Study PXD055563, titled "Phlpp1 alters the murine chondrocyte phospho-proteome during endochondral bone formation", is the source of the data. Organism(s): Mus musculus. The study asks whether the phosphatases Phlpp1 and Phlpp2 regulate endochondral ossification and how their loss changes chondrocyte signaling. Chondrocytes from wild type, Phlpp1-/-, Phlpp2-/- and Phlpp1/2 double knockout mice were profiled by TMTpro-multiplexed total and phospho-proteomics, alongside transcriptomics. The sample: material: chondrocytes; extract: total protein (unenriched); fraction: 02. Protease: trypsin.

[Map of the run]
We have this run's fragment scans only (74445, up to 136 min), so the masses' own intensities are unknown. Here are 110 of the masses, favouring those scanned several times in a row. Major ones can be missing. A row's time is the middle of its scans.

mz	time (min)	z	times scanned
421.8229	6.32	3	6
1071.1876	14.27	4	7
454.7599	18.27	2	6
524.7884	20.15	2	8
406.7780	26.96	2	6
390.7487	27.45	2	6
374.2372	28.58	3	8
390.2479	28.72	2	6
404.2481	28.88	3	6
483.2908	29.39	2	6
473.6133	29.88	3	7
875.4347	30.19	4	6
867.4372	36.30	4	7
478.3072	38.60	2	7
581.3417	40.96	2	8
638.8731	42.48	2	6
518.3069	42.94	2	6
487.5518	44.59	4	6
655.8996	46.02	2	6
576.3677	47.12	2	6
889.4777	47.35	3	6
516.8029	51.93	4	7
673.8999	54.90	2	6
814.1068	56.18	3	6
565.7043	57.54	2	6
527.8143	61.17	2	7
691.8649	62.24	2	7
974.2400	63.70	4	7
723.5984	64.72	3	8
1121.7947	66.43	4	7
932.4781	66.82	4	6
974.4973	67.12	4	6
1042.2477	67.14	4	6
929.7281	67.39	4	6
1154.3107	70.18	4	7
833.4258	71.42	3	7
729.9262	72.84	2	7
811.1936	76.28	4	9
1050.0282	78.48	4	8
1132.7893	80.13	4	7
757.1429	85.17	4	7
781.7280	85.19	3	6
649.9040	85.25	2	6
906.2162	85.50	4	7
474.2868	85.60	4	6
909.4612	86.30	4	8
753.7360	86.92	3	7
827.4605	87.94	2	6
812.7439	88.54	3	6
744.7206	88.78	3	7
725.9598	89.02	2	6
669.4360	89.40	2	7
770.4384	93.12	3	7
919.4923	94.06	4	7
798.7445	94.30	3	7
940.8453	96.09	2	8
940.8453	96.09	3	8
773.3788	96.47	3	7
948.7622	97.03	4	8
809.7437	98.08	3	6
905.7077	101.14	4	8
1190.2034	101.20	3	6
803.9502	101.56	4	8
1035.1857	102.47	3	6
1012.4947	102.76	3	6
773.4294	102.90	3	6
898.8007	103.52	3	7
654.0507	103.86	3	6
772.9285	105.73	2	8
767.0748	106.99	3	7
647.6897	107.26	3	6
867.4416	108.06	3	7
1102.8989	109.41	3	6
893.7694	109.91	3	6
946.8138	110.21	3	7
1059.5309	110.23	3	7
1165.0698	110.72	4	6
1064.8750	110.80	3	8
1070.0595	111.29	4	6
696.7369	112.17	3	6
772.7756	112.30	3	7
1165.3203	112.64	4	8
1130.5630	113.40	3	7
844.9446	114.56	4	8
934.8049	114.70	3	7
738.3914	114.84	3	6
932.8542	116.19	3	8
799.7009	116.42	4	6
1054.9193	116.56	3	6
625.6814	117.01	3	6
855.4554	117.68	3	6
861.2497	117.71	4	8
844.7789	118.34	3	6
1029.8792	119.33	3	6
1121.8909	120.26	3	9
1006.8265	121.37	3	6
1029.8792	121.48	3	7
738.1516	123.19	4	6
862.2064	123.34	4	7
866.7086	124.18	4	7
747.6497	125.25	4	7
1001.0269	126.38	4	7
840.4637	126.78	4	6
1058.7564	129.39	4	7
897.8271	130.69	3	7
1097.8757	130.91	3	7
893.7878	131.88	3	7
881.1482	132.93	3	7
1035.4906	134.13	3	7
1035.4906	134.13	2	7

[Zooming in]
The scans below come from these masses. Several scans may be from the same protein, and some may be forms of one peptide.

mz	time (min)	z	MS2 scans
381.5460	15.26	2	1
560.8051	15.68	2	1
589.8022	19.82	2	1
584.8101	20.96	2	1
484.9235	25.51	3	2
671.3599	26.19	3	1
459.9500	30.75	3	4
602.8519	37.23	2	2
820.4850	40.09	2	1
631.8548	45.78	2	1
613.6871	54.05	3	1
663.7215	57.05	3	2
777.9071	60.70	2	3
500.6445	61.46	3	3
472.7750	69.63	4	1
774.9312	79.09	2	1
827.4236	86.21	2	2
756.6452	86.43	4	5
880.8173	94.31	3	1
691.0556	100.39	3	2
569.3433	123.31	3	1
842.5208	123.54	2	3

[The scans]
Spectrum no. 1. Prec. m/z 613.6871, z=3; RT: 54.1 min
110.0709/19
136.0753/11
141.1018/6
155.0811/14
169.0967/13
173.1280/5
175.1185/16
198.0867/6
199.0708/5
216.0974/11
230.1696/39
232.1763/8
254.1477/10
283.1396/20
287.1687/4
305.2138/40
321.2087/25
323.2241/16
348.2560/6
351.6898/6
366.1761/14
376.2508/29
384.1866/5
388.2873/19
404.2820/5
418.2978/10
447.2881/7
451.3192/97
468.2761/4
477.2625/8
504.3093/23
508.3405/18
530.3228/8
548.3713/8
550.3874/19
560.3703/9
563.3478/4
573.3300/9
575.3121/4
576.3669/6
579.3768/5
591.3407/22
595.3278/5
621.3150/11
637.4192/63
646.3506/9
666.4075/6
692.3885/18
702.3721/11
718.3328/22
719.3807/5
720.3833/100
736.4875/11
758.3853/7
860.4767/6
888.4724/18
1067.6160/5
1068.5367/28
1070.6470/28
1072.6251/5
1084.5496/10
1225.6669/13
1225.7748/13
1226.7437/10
Candidate peptides:
- (+304.21)-AQSEPANTVSVK(+304.21) | confident
Protein: Cytoskeleton-associated protein 2 (Ckap2, Q3V1H1)
Annotated peaks:
ion	m/z
y1	451.3192
y2	550.3874
y3	637.4192
y4	736.4875
b1	376.2508
b2	504.3093
b3	591.3407
b4	720.3833
b6	888.4724
b3-H2O	573.3300
b4-H2O	702.3721
a1	348.2560
a3	563.3478
a4	692.3885
a6	860.4767
int(PA-CO)	141.1018
int(PA)	169.0967
int(QS-H2O)	198.0867
int(QS)	216.0974
int(PAN)	283.1396
int(PANT)	384.1866
intact tag	305.2138

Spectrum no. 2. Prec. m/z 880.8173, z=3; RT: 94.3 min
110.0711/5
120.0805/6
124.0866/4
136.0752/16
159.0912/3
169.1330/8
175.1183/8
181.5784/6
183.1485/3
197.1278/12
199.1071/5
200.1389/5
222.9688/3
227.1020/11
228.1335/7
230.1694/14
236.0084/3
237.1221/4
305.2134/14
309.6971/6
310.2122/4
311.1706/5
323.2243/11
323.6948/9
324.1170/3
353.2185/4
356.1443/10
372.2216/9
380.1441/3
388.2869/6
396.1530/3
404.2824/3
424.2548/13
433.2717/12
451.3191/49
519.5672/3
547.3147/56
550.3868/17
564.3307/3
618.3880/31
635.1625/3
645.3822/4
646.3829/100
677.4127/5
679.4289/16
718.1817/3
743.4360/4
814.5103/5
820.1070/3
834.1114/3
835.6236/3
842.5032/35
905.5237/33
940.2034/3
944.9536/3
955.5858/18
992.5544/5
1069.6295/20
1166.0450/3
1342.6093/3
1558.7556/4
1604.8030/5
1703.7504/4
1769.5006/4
Candidate peptides:
- (+304.21)-QNVPVINITYDSSPEEVK(+304.21) | confident
Protein: Epidermal growth factor receptor kinase substrate 8 (Eps8, Q08509)
Annotated peaks:
ion	m/z
y1	451.3191
y2	550.3868
y3	679.4289
y5	905.5237
y6	992.5544
b1	433.2717
b2	547.3147
b3	646.3829
b4	743.4360
b5	842.5032
b6	955.5858
b7	1069.6295
a3	618.3880
a5	814.5103
int(VP-CO)	169.1330
int(VP)	197.1278
int(PE-CO)	199.1071
int(IN-CO)	200.1389
int(PE)	227.1020
int(IN)	228.1335
int(PVI)	310.2122
int(NVP)	311.1706
int(PEE)	356.1443
int(TYD)	380.1441
int(PVIN)	424.2548
Imm-Y	136.0752
intact tag	305.2134

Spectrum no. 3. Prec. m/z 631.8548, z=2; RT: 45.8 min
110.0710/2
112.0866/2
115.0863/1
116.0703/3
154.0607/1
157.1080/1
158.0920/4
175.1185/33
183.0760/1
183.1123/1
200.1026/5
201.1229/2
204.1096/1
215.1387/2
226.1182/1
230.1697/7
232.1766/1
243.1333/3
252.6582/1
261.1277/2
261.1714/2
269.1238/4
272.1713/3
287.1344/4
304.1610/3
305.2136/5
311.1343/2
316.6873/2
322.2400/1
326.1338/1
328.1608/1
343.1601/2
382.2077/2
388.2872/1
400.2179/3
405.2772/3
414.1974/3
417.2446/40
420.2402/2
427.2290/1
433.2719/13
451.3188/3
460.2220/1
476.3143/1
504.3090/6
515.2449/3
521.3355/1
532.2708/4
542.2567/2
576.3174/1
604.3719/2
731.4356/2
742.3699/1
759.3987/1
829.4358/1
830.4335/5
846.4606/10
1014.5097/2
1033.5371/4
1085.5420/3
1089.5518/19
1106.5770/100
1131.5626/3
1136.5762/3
Candidate peptides:
- (+304.21)-QAQVDLER | confident
Protein: Huntingtin-interacting protein 1 (Hip1, Q8VD75)
Annotated peaks:
ion	m/z
y1	175.1185
y2	304.1610
y3	417.2446
y4	532.2708
y6	759.3987
y7	830.4335
b1	433.2719
b2	504.3090
b4	731.4356
b5	846.4606
y1-H2O	157.1080
y1-NH3	158.0920
y2-NH3	287.1344
y3-NH3	400.2179
y4-NH3	515.2449
y6-NH3	742.3699
b5-NH3	829.4358
a1	405.2772
a2	476.3143
a3	604.3719
int(QVD)	343.1601
int(AQVD)	414.1974
Imm-R-NH3	112.0866
intact tag	305.2136

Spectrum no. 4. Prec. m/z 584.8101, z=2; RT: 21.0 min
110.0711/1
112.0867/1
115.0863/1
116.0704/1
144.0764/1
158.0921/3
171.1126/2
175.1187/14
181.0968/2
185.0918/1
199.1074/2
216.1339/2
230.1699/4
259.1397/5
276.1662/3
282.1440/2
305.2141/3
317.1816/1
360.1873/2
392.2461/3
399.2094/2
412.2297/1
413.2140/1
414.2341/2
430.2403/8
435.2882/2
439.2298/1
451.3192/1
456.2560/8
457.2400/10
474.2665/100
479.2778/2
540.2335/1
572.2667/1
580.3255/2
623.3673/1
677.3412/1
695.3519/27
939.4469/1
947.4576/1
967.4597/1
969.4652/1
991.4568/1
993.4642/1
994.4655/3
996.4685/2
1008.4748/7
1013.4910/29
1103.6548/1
Candidate peptides:
- (+304.21)-SSTDPTTR | confident
Protein: Autism susceptibility gene 2 protein homolog (Auts2, A0A087WPF7)
Annotated peaks:
ion	m/z
y1	175.1187
y2	276.1662
y4	474.2665
b1	392.2461
b2	479.2778
b3	580.3255
b4	695.3519
y1-NH3	158.0921
y2-NH3	259.1397
y3-NH3	360.1873
y4-H2O	456.2560
y4-NH3	457.2400
y5-NH3	572.2667
b4-H2O	677.3412
int(PT-CO)	171.1126
int(PT-H2O)	181.0968
int(PT)	199.1074
Imm-R-NH3	112.0867
intact tag	305.2141

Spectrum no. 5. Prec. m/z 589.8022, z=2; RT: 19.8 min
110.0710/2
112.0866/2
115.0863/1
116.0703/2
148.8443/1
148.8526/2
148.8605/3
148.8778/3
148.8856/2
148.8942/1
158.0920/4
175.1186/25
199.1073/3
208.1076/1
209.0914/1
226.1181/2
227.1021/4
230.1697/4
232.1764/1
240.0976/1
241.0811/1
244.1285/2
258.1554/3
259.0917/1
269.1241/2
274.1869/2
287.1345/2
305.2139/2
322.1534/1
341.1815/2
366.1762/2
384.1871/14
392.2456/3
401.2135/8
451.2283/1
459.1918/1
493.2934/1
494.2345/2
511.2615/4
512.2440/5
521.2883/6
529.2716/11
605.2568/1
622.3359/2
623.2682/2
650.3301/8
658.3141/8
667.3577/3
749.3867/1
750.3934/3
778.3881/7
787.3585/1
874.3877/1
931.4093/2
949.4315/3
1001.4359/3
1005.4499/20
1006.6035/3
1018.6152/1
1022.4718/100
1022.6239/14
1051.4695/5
Candidate peptides:
- (+304.21)-SEEQPER | confident
Protein: Zinc finger protein 334 (Zfp334, A2A4U6)
Annotated peaks:
ion	m/z
y1	175.1186
y3	401.2135
y4	529.2716
y5	658.3141
y6	787.3585
b1	392.2456
b2	521.2883
b3	650.3301
b4	778.3881
y1-NH3	158.0920
y2-NH3	287.1345
y3-NH3	384.1871
y4-H2O	511.2615
y4-NH3	512.2440
a2	493.2934
a3	622.3359
a4	750.3934
Imm-R-NH3	112.0866
intact tag	305.2139

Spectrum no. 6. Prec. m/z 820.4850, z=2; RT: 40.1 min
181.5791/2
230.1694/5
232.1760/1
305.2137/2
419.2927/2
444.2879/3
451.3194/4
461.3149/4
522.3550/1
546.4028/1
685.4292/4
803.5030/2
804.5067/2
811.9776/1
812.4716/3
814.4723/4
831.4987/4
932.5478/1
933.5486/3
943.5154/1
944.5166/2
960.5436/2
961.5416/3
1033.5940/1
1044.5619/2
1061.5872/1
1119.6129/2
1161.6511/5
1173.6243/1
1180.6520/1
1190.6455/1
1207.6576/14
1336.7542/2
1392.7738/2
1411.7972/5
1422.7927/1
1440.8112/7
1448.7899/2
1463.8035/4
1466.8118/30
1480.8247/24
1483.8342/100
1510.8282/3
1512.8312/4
Candidate peptides:
- (+304.21)-RLQEETGAK(+304.21) | fairly confident
Protein: KH domain-containing, RNA-binding, signal transduction-associated protein 1 (Khdrbs1, Q60749) (or a close relative)
Annotated peaks:
ion	m/z
y1	451.3194
y2	522.3550
b1	461.3149
b4	831.4987
b5	960.5436
b6	1061.5872
y8-H2O	1161.6511
b3-NH3	685.4292
b4-NH3	814.4723
b5-NH3	943.5154
b6-NH3	1044.5619
a2	546.4028
a4	803.5030
a5	932.5478
a6	1033.5940
prec-NH3²⁺	811.9776
intact tag	305.2137

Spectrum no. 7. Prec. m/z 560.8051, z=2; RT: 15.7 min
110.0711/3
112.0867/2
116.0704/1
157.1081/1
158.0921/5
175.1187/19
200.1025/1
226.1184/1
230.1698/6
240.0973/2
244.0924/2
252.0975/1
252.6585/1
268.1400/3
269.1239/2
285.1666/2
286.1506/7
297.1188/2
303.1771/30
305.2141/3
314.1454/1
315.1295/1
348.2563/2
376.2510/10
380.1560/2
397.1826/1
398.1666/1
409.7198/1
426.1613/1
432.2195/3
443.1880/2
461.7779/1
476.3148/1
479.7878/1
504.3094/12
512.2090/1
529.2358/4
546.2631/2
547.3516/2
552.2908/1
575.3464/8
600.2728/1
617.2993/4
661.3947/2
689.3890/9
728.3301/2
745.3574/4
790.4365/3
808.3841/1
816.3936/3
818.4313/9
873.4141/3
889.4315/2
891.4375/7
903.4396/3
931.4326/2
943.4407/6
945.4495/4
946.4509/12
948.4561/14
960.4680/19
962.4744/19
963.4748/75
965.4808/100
Candidate peptides:
- (+304.21)-AQANEQR | confident
Protein: Huntingtin-interacting protein 1 (Hip1, Q8VD75)
Annotated peaks:
ion	m/z
y1	175.1187
y2	303.1771
y3	432.2195
y4	546.2631
y5	617.2993
y6	745.3574
b1	376.2510
b2	504.3094
b3	575.3464
b4	689.3890
b5	818.4313
y1-H2O	157.1081
y1-NH3	158.0921
y2-H2O	285.1666
y2-NH3	286.1506
y4-NH3	529.2358
y5-NH3	600.2728
y6-NH3	728.3301
a1	348.2563
a2	476.3148
a3	547.3516
a4	661.3947
a5	790.4365
prec-NH3²⁺	552.2908
int(ANE-H2O)	297.1188
int(QAN)	314.1454
int(ANE)	315.1295
int(QANE)	443.1880
Imm-R-NH3	112.0867
intact tag	305.2141

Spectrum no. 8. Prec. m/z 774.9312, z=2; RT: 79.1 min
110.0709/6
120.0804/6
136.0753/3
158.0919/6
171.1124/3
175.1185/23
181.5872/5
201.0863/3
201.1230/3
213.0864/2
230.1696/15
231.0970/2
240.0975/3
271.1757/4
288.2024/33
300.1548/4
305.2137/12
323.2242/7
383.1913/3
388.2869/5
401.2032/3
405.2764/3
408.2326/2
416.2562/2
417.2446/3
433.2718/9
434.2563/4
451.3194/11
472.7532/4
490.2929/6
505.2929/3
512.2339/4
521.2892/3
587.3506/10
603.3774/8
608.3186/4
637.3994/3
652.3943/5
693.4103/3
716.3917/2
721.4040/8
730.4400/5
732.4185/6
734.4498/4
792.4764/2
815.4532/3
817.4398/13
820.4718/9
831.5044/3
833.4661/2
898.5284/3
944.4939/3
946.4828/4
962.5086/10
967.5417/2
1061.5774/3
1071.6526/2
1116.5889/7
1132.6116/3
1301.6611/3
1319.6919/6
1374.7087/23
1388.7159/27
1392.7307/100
Candidate peptides:
- (+304.21)-QGLETEVAELR | confident
Protein: Lamin-B2 (Lmnb2, P21619)
Annotated peaks:
ion	m/z
y1	175.1185
y2	288.2024
y3	417.2446
y5	587.3506
y6	716.3917
y7	817.4398
y8	946.4828
y10	1116.5889
b1	433.2718
b2	490.2929
b3	603.3774
b4	732.4185
b5	833.4661
b6	962.5086
b7	1061.5774
b8	1132.6116
y1-NH3	158.0919
y2-NH3	271.1757
b5-H2O	815.4532
b6-H2O	944.4939
a1	405.2764
int(GLE)	300.1548
int(GLET)	401.2032
intact tag	305.2137

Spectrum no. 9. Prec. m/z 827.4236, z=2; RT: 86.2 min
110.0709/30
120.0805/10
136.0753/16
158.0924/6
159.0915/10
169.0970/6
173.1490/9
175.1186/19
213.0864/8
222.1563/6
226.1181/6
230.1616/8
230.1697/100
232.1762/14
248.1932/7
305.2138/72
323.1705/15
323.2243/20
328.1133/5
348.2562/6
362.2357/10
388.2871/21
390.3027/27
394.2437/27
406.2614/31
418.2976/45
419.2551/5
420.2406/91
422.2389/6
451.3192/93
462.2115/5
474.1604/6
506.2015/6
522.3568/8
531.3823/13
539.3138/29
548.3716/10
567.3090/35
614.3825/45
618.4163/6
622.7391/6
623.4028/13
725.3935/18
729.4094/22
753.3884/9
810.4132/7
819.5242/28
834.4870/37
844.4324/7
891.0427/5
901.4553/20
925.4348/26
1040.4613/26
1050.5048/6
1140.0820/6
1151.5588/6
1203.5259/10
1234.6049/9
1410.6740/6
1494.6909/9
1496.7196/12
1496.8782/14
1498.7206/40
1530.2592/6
Candidate peptides:
- (+304.21)-DFWGDDYK(+304.21) | confident
Protein: Cell growth-regulating nucleolar protein (Lyar, Q08288)
Annotated peaks:
ion	m/z
y1	451.3192
y2	614.3825
y3	729.4094
y4	844.4324
y5	901.4553
y7	1234.6049
b1	420.2406
b2	567.3090
b3	753.3884
b4	810.4132
b5	925.4348
b6	1040.4613
b7	1203.5259
a2	539.3138
a3	725.3935
int(WGDD)	474.1604
int(FWGD)	506.2015
Imm-F	120.0805
Imm-Y	136.0753
Imm-W	159.0915
intact tag	305.2138

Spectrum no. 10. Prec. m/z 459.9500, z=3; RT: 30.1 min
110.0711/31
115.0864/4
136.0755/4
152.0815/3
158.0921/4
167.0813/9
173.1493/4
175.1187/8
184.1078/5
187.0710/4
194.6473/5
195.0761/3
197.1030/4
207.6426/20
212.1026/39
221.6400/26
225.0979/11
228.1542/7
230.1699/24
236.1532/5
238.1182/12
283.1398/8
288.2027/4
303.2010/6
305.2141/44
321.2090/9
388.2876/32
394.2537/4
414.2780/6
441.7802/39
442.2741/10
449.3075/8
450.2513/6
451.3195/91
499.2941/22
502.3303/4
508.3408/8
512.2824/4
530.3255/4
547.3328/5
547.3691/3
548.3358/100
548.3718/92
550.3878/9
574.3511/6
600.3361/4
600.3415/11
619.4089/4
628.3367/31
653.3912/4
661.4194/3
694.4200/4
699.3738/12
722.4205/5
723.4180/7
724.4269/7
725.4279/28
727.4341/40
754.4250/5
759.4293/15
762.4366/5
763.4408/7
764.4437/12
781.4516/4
Candidate peptides:
- K(+304.21)DPNAPK(+304.21) | tentative
Protein: High mobility group protein B1 (Hmgb1, P63158) (or a close relative), if the peptide is right
Annotated peaks:
ion	m/z
y1	451.3195
y2	548.3718
y3	619.4089
b2	548.3358
b4	759.4293
b2-H2O	530.3255
int(PNA)	283.1398
intact tag	305.2141

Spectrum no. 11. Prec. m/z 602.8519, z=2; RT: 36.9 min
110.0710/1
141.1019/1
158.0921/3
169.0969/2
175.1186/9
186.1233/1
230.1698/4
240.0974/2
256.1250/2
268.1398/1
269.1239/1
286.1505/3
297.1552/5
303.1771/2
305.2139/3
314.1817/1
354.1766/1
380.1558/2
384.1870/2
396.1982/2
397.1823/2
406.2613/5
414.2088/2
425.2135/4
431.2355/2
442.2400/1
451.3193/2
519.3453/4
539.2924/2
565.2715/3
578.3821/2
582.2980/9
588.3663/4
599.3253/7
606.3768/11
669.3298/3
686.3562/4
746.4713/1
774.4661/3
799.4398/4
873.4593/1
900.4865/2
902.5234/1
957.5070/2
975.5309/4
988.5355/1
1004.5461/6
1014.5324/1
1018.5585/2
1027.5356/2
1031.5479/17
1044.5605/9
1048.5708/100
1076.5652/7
Candidate peptides:
- (+304.21)-TLSPAQQR | confident
Protein: Metalloproteinase inhibitor 1 (Timp1, P12032)
Annotated peaks:
ion	m/z
y1	175.1186
y2	303.1771
y3	431.2355
y5	599.3253
y6	686.3562
y7	799.4398
b1	406.2613
b2	519.3453
b3	606.3768
b5	774.4661
b6	902.5234
y1-NH3	158.0921
y2-NH3	286.1505
y3-NH3	414.2088
y5-NH3	582.2980
y6-NH3	669.3298
b3-H2O	588.3663
a3	578.3821
a5	746.4713
int(PAQ)	297.1552
int(SPAQ)	384.1870
int(PAQQ)	425.2135
intact tag	305.2139

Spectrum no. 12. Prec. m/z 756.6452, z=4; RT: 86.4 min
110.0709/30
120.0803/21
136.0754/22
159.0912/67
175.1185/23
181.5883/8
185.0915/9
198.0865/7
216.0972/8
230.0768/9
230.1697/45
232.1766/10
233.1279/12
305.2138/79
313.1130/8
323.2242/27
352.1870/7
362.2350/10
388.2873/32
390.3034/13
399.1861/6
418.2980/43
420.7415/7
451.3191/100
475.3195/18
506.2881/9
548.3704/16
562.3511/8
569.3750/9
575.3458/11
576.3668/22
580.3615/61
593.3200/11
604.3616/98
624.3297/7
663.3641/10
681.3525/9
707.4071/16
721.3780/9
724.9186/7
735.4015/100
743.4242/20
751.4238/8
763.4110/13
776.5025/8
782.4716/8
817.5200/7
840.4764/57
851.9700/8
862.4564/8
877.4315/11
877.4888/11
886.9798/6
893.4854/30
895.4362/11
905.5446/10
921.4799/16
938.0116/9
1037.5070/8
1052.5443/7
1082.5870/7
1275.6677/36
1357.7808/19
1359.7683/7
Candidate peptides:
- (+304.21)-LGEMWNN(+0.98)TAADDK(+304.21)QPYEK(+304.21) | tentative
- (+304.21)-LGEMWN(+0.98)NTAADDK(+304.21)QPYEK(+304.21) | doubtful
- (+304.21)-LGEMWNNTAADDK(+304.21)Q(+0.98)PYEK(+304.21) | doubtful
The peaks do not settle the modification site.
Protein: High mobility group protein B1 (Hmgb1, P63158)
Annotated peaks (first sequence):
ion	m/z
y1	451.3191
y2	580.3615
y3	743.4242
y4	840.4764
y4²⁺	420.7415
y10²⁺	886.9798
b1	418.2980
b2	475.3195
b3	604.3616
b4	735.4015
b5	921.4799
y2-H2O	562.3511
a1	390.3034
a3	576.3668
a4	707.4071
a5	893.4854
int(NN(+0.98))	230.0768
int(DDK(+304.21))	663.3641
Imm-Y	136.0754
Imm-W	159.0912
intact tag	305.2138

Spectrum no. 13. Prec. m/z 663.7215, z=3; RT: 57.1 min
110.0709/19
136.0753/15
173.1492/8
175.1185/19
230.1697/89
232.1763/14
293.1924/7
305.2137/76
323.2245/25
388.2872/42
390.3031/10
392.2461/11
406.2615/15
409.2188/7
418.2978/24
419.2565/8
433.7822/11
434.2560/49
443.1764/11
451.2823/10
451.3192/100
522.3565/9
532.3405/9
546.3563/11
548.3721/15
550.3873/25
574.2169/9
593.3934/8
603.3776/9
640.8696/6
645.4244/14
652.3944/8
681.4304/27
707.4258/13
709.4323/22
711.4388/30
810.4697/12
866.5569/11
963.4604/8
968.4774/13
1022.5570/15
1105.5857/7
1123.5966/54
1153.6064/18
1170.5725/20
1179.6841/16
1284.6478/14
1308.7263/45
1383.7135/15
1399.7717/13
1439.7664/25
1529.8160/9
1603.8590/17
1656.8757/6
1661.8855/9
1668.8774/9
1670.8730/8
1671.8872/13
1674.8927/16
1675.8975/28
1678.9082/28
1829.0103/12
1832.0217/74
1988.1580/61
Candidate peptides:
- (+304.21)-EK(+304.21)PSEEMVK(+304.21) | confident
Protein: Integrator complex subunit 3 (Ints3, Q7TPD0)
Annotated peaks:
ion	m/z
y1	451.3192
y2	550.3873
y3	681.4304
y4	810.4697
y7	1123.5966
b1	434.2560
b2	866.5569
b2²⁺	433.7822
b5	1179.6841
b6	1308.7263
b7	1439.7664
y7-H2O	1105.5857
a1	406.2615
int(PSEE)	443.1764
int(PSEEM)	574.2169
intact tag	305.2137

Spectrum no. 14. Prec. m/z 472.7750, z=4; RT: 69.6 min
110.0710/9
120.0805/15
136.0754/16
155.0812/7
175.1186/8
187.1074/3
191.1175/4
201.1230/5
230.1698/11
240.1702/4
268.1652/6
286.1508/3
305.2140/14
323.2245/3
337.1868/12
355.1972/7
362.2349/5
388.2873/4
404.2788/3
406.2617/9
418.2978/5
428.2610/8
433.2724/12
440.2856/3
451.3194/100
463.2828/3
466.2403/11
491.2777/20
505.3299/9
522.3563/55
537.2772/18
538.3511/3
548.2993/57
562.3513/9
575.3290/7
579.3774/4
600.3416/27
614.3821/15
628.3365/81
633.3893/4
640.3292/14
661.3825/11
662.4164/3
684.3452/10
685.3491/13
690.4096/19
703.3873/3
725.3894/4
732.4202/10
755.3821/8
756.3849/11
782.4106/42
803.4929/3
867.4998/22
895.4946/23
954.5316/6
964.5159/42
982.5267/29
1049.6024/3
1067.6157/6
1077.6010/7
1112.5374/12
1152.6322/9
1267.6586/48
Candidate peptides:
- (+304.21)-GEHPGLSIGDVAK(+304.21) | confident
Protein: High mobility group protein B1 (Hmgb1, P63158)
Annotated peaks:
ion	m/z
y1	451.3194
y2	522.3563
b1	362.2349
b2	491.2777
b3	628.3365
b4	725.3894
b5	782.4106
b6	895.4946
b7	982.5267
b9	1152.6322
b10	1267.6586
y2-NH3	505.3299
b7-H2O	964.5159
b8-H2O	1077.6010
a2	463.2828
a3	600.3416
a6	867.4998
a7	954.5316
int(PG)	155.0812
int(LS)	201.1230
int(PGL)	268.1652
int(PGLS)	355.1972
Imm-H	110.0710
intact tag	305.2140

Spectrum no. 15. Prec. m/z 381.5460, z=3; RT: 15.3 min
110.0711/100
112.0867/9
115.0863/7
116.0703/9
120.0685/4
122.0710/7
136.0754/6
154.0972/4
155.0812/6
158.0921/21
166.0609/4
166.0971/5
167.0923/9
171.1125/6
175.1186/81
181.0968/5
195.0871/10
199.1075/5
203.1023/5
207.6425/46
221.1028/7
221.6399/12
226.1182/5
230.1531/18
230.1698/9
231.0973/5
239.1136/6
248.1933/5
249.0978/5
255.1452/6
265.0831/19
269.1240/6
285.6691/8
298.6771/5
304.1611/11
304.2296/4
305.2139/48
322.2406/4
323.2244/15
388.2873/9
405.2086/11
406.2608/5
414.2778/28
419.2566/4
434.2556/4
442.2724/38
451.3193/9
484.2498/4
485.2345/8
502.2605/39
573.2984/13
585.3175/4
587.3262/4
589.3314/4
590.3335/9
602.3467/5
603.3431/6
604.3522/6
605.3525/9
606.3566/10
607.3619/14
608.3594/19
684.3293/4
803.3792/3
Candidate peptides:
- (+304.21)-HQAPTER | confident
Protein: Histone acetyltransferase KAT7 (Kat7, Q5SVQ0)
Annotated peaks:
ion	m/z
y1	175.1186
y2	304.1611
y3	405.2086
y4	502.2605
y5	573.2984
b1	442.2724
b1²⁺	221.6399
b2²⁺	285.6691
y1-NH3	158.0921
y4-H2O	484.2498
y4-NH3	485.2345
y6-NH3	684.3293
a1	414.2778
int(PT-CO)	171.1125
int(PT-H2O)	181.0968
int(PT)	199.1075
int(TE-CO)	203.1023
int(TE)	231.0973
Imm-H	110.0711
Imm-R-NH3	112.0867
intact tag	305.2139

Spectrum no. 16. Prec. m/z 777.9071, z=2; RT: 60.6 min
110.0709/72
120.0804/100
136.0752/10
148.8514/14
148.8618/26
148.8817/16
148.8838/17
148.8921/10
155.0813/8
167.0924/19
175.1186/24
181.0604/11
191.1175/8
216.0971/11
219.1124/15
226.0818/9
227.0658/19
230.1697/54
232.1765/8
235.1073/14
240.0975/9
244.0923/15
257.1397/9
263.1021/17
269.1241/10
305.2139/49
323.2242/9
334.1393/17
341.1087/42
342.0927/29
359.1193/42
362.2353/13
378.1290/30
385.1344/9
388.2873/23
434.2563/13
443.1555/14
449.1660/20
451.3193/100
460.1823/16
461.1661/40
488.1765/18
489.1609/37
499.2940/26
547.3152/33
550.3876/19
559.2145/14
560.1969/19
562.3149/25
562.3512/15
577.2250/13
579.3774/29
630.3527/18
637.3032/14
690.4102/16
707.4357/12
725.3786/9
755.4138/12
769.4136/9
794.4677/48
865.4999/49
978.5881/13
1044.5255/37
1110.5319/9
Candidate peptides:
- QDDFALASQQK(+304.21) | confident
Protein: 3-ketoacyl-CoA thiolase A, peroxisomal (Acaa1a, Q921H8)
Annotated peaks:
ion	m/z
y1	451.3193
y2	579.3774
y3	707.4357
y4	794.4677
y5	865.4999
y6	978.5881
b2	244.0923
b3	359.1193
b5	577.2250
y2-NH3	562.3512
y3-NH3	690.4102
b2-H2O	226.0818
b2-NH3	227.0658
b3-H2O	341.1087
b3-NH3	342.0927
b4-H2O	488.1765
b4-NH3	489.1609
b5-H2O	559.2145
b5-NH3	560.1969
a2	216.0971
int(FA-CO)	191.1175
int(FA)	219.1124
int(DF-CO)	235.1073
int(DF)	263.1021
int(DFA)	334.1393
int(DDF)	378.1290
int(DDFA)	449.1660
Imm-F	120.0804
intact tag	305.2139

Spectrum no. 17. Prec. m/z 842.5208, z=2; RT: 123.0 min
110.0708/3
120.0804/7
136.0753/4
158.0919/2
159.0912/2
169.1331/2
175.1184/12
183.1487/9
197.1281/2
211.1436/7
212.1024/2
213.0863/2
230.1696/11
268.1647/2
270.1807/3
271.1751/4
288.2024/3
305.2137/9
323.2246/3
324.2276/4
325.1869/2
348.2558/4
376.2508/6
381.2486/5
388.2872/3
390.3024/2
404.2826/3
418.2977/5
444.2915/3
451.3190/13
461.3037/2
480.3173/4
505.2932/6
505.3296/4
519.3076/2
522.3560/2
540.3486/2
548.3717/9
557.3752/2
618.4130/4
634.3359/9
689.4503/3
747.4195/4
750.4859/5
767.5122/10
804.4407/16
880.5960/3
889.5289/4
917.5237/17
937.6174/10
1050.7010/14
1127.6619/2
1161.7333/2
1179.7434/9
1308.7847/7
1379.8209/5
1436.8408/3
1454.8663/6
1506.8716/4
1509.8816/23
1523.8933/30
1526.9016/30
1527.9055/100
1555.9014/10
Candidate peptides:
- (+304.21)-AEELGLPILGVLR | confident
Protein: 3-ketoacyl-CoA thiolase A, peroxisomal (Acaa1a, Q921H8) (or a close relative)
Annotated peaks:
ion	m/z
y1	175.1184
y2	288.2024
y4	444.2915
y5	557.3752
y7	767.5122
y8	880.5960
y9	937.6174
y10	1050.7010
y11	1179.7434
y12	1308.7847
b1	376.2508
b2	505.2932
b3	634.3359
b4	747.4195
b5	804.4407
b6	917.5237
b8	1127.6619
y1-NH3	158.0919
y2-NH3	271.1751
y5-NH3	540.3486
y7-NH3	750.4859
y11-H2O	1161.7333
a1	348.2558
a6	889.5289
int(GLP)	268.1647
int(LGV)	270.1807
int(LPI)	324.2276
int(LGLP)	381.2486
int(PILGV)	480.3173
intact tag	305.2137

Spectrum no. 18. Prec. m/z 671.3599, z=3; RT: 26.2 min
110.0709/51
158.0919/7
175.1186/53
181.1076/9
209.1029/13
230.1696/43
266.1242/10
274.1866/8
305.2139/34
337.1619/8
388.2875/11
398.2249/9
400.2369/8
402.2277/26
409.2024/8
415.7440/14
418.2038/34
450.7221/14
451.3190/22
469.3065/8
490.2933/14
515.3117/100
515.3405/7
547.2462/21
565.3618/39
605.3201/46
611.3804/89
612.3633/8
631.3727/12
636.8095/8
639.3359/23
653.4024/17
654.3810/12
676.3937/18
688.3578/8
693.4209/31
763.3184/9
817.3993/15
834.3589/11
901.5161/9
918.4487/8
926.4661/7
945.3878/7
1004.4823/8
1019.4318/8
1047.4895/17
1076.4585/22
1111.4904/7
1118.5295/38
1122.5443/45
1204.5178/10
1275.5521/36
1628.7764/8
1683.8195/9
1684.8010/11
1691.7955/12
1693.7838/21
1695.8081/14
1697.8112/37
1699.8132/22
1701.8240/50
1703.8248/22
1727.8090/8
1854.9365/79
Candidate peptides:
- (+304.21)-K(+304.21)AQGGQASEEGADR | confident
Protein: Cell growth-regulating nucleolar protein (Lyar, Q08288)
Annotated peaks:
ion	m/z
y1	175.1186
y4	418.2038
y5	547.2462
y7	763.3184
y8	834.3589
y10	1019.4318
y11	1076.4585
y12	1204.5178
y13	1275.5521
y1-NH3	158.0919
y9-NH3	945.3878
intact tag	305.2139
Apparently also in the isolation window: (+304.21)-GQDM(+15.99)ETEAHQNK(+304.21) (3+, m/z 671.34): y1 451.3190, b2 490.2933, y2 565.3618, b3 605.3201, y3 693.4209, y5 901.5161, b7 1111.4904

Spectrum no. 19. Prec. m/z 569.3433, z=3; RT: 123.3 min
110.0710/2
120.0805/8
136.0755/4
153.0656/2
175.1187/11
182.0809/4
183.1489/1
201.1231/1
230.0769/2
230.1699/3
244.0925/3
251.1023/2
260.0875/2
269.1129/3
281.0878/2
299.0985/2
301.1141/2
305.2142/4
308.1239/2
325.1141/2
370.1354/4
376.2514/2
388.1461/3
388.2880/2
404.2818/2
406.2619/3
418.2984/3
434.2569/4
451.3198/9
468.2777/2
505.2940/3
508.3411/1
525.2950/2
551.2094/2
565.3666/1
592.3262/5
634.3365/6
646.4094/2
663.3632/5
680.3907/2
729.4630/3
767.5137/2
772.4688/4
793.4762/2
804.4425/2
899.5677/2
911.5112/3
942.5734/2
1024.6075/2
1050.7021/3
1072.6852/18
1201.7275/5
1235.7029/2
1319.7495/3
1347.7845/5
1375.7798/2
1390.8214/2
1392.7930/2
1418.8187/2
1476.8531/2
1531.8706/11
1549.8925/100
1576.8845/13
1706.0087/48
Candidate peptides: unknown

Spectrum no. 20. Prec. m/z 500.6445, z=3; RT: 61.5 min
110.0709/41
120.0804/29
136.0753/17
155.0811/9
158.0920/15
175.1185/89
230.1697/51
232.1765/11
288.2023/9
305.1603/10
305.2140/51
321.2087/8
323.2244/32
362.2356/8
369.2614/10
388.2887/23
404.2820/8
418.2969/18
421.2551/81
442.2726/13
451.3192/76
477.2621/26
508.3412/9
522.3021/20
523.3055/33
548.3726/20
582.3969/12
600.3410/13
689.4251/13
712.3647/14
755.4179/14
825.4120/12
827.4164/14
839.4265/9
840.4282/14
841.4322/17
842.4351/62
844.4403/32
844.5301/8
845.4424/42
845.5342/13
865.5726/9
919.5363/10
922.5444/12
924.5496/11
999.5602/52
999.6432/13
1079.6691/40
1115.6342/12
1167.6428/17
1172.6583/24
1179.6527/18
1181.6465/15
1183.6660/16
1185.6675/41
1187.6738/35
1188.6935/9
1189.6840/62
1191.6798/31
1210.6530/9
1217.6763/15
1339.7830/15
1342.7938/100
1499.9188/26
Candidate peptides:
- (+304.21)-K(+304.21)QVDVFR | fairly confident
Protein: Proteasome activator complex subunit 2 (Psme2, P97372)
Annotated peaks:
ion	m/z
y1	175.1185
y3	421.2551
b1²⁺	369.2614
b2	865.5726
b4	1079.6691
y1-NH3	158.0920
y2-NH3	305.1603
prec	1499.9188
Imm-F	120.0804
intact tag	305.2140

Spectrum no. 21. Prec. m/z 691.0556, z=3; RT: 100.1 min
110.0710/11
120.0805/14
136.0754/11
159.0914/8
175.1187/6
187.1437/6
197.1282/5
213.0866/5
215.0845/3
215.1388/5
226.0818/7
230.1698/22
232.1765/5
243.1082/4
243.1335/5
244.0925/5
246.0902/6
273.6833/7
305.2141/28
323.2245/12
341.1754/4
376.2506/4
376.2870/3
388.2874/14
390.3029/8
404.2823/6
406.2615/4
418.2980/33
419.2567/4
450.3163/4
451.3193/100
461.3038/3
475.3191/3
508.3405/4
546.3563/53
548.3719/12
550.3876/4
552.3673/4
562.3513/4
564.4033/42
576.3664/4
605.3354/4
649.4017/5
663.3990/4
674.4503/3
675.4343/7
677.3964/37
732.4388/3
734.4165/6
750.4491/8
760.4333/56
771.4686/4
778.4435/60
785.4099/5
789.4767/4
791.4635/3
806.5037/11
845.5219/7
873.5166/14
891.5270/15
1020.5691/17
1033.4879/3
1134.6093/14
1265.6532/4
Candidate peptides:
- (+304.21)-LQMTIENMNQLK(+304.21) | confident
Protein: Mini-chromosome maintenance complex-binding protein (Mcmbp, Q8R3C0)
Annotated peaks:
ion	m/z
y1	451.3193
y2	564.4033
y4	806.5037
b1	418.2980
b2	546.3563
b3	677.3964
b4	778.4435
b5	891.5270
b6	1020.5691
b7	1134.6093
b8	1265.6532
y3-H2O	674.4503
y3-NH3	675.4343
y4-NH3	789.4767
b4-H2O	760.4333
b5-H2O	873.5166
a1	390.3029
a3	649.4017
a4	750.4491
int(TI-CO)	187.1437
int(TI-H2O)	197.1282
int(TI)	215.1388
int(EN-H2O)	226.0818
int(NQ)	243.1082
int(IE)	243.1335
int(EN)	244.0925
int(NM)	246.0902
intact tag	305.2141

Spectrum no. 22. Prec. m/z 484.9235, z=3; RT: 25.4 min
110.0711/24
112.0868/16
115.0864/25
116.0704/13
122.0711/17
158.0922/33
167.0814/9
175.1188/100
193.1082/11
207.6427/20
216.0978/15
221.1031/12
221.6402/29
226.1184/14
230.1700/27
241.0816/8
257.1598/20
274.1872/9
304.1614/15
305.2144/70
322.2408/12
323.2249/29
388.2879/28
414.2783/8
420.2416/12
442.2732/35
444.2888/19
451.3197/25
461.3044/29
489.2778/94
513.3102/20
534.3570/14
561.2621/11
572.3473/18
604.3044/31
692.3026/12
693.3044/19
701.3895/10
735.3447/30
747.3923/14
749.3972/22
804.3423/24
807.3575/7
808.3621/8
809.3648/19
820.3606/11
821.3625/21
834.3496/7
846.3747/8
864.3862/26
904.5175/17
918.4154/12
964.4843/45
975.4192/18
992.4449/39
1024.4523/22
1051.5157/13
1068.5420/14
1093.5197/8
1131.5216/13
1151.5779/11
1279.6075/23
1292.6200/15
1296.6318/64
Candidate peptides:
- (+304.21)-RQEMDSQVR | confident
Protein: Huntingtin-interacting protein 1 (Hip1, Q8VD75)
Annotated peaks:
ion	m/z
y1	175.1188
y2	274.1872
y4	489.2778
y5	604.3044
y6	735.3447
y7	864.3862
y8	992.4449
b5	964.4843
b6	1051.5157
y1-NH3	158.0922
y2-NH3	257.1598
y7-H2O	846.3747
y8-NH3	975.4192
b2-NH3	572.3473
b3-NH3	701.3895
Imm-R-NH3	112.0868
intact tag	305.2144

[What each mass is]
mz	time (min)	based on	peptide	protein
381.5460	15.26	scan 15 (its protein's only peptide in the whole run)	(+304.21)-HQAPTER	Kat7 (rests on one peptide)
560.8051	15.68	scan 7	(+304.21)-AQANEQR	Hip1
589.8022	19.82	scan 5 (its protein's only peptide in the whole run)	(+304.21)-SEEQPER	Zfp334 (rests on one peptide)
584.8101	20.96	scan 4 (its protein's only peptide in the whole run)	(+304.21)-SSTDPTTR	Auts2 (rests on one peptide)
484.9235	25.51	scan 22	(+304.21)-RQEMDSQVR	Hip1
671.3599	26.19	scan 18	(+304.21)-K(+304.21)AQGGQASEEGADR	Lyar
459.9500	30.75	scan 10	K(+304.21)DPNAPK(+304.21) (uncertain)	Hmgb1 (or a close relative), if the peptide is right
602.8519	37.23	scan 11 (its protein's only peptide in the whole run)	(+304.21)-TLSPAQQR	Timp1 (rests on one peptide)
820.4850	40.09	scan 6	(+304.21)-RLQEETGAK(+304.21)	Khdrbs1 (or a close relative)
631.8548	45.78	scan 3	(+304.21)-QAQVDLER	Hip1
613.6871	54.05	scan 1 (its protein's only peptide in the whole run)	(+304.21)-AQSEPANTVSVK(+304.21)	Ckap2 (rests on one peptide)
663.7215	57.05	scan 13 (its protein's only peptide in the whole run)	(+304.21)-EK(+304.21)PSEEMVK(+304.21)	Ints3 (rests on one peptide)
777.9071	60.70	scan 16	QDDFALASQQK(+304.21)	Acaa1a
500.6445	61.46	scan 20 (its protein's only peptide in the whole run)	(+304.21)-K(+304.21)QVDVFR	Psme2 (rests on one peptide)
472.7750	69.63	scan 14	(+304.21)-GEHPGLSIGDVAK(+304.21)	Hmgb1
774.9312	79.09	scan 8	(+304.21)-QGLETEVAELR	Lmnb2
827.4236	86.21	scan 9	(+304.21)-DFWGDDYK(+304.21)	Lyar
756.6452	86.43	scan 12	(+304.21)-LGEMWNN(+0.98)TAADDK(+304.21)QPYEK(+304.21) (site uncertain)	Hmgb1
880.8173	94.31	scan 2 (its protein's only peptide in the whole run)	(+304.21)-QNVPVINITYDSSPEEVK(+304.21)	Eps8 (rests on one peptide)
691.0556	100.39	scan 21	(+304.21)-LQMTIENMNQLK(+304.21)	Mcmbp
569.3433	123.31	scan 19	unknown	-
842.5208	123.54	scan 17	(+304.21)-AEELGLPILGVLR	Acaa1a (or a close relative)

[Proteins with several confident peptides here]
- Scans 3, 7 and 22: 3 peptides of Huntingtin-interacting protein 1 (Hip1, Q8VD75). These scans cover residues 461-467, 501-508 and 970-978 of its 1029 residues.
- Scans 9 and 18: 2 peptides of Cell growth-regulating nucleolar protein (Lyar, Q08288). These scans cover residues 39-46 and 246-259 of its 388 residues.
- Scans 12 and 14: 2 peptides of High mobility group protein B1 (Hmgb1, P63158). These scans cover residues 115-127 and 129-146 of its 215 residues. Scan 10 may belong here too.
- Scans 16 and 17: 2 peptides of 3-ketoacyl-CoA thiolase A, peroxisomal (Acaa1a, Q921H8). These scans cover residues 199-209 and 293-305 of its 424 residues. 1 of the peptides could also come from a close relative.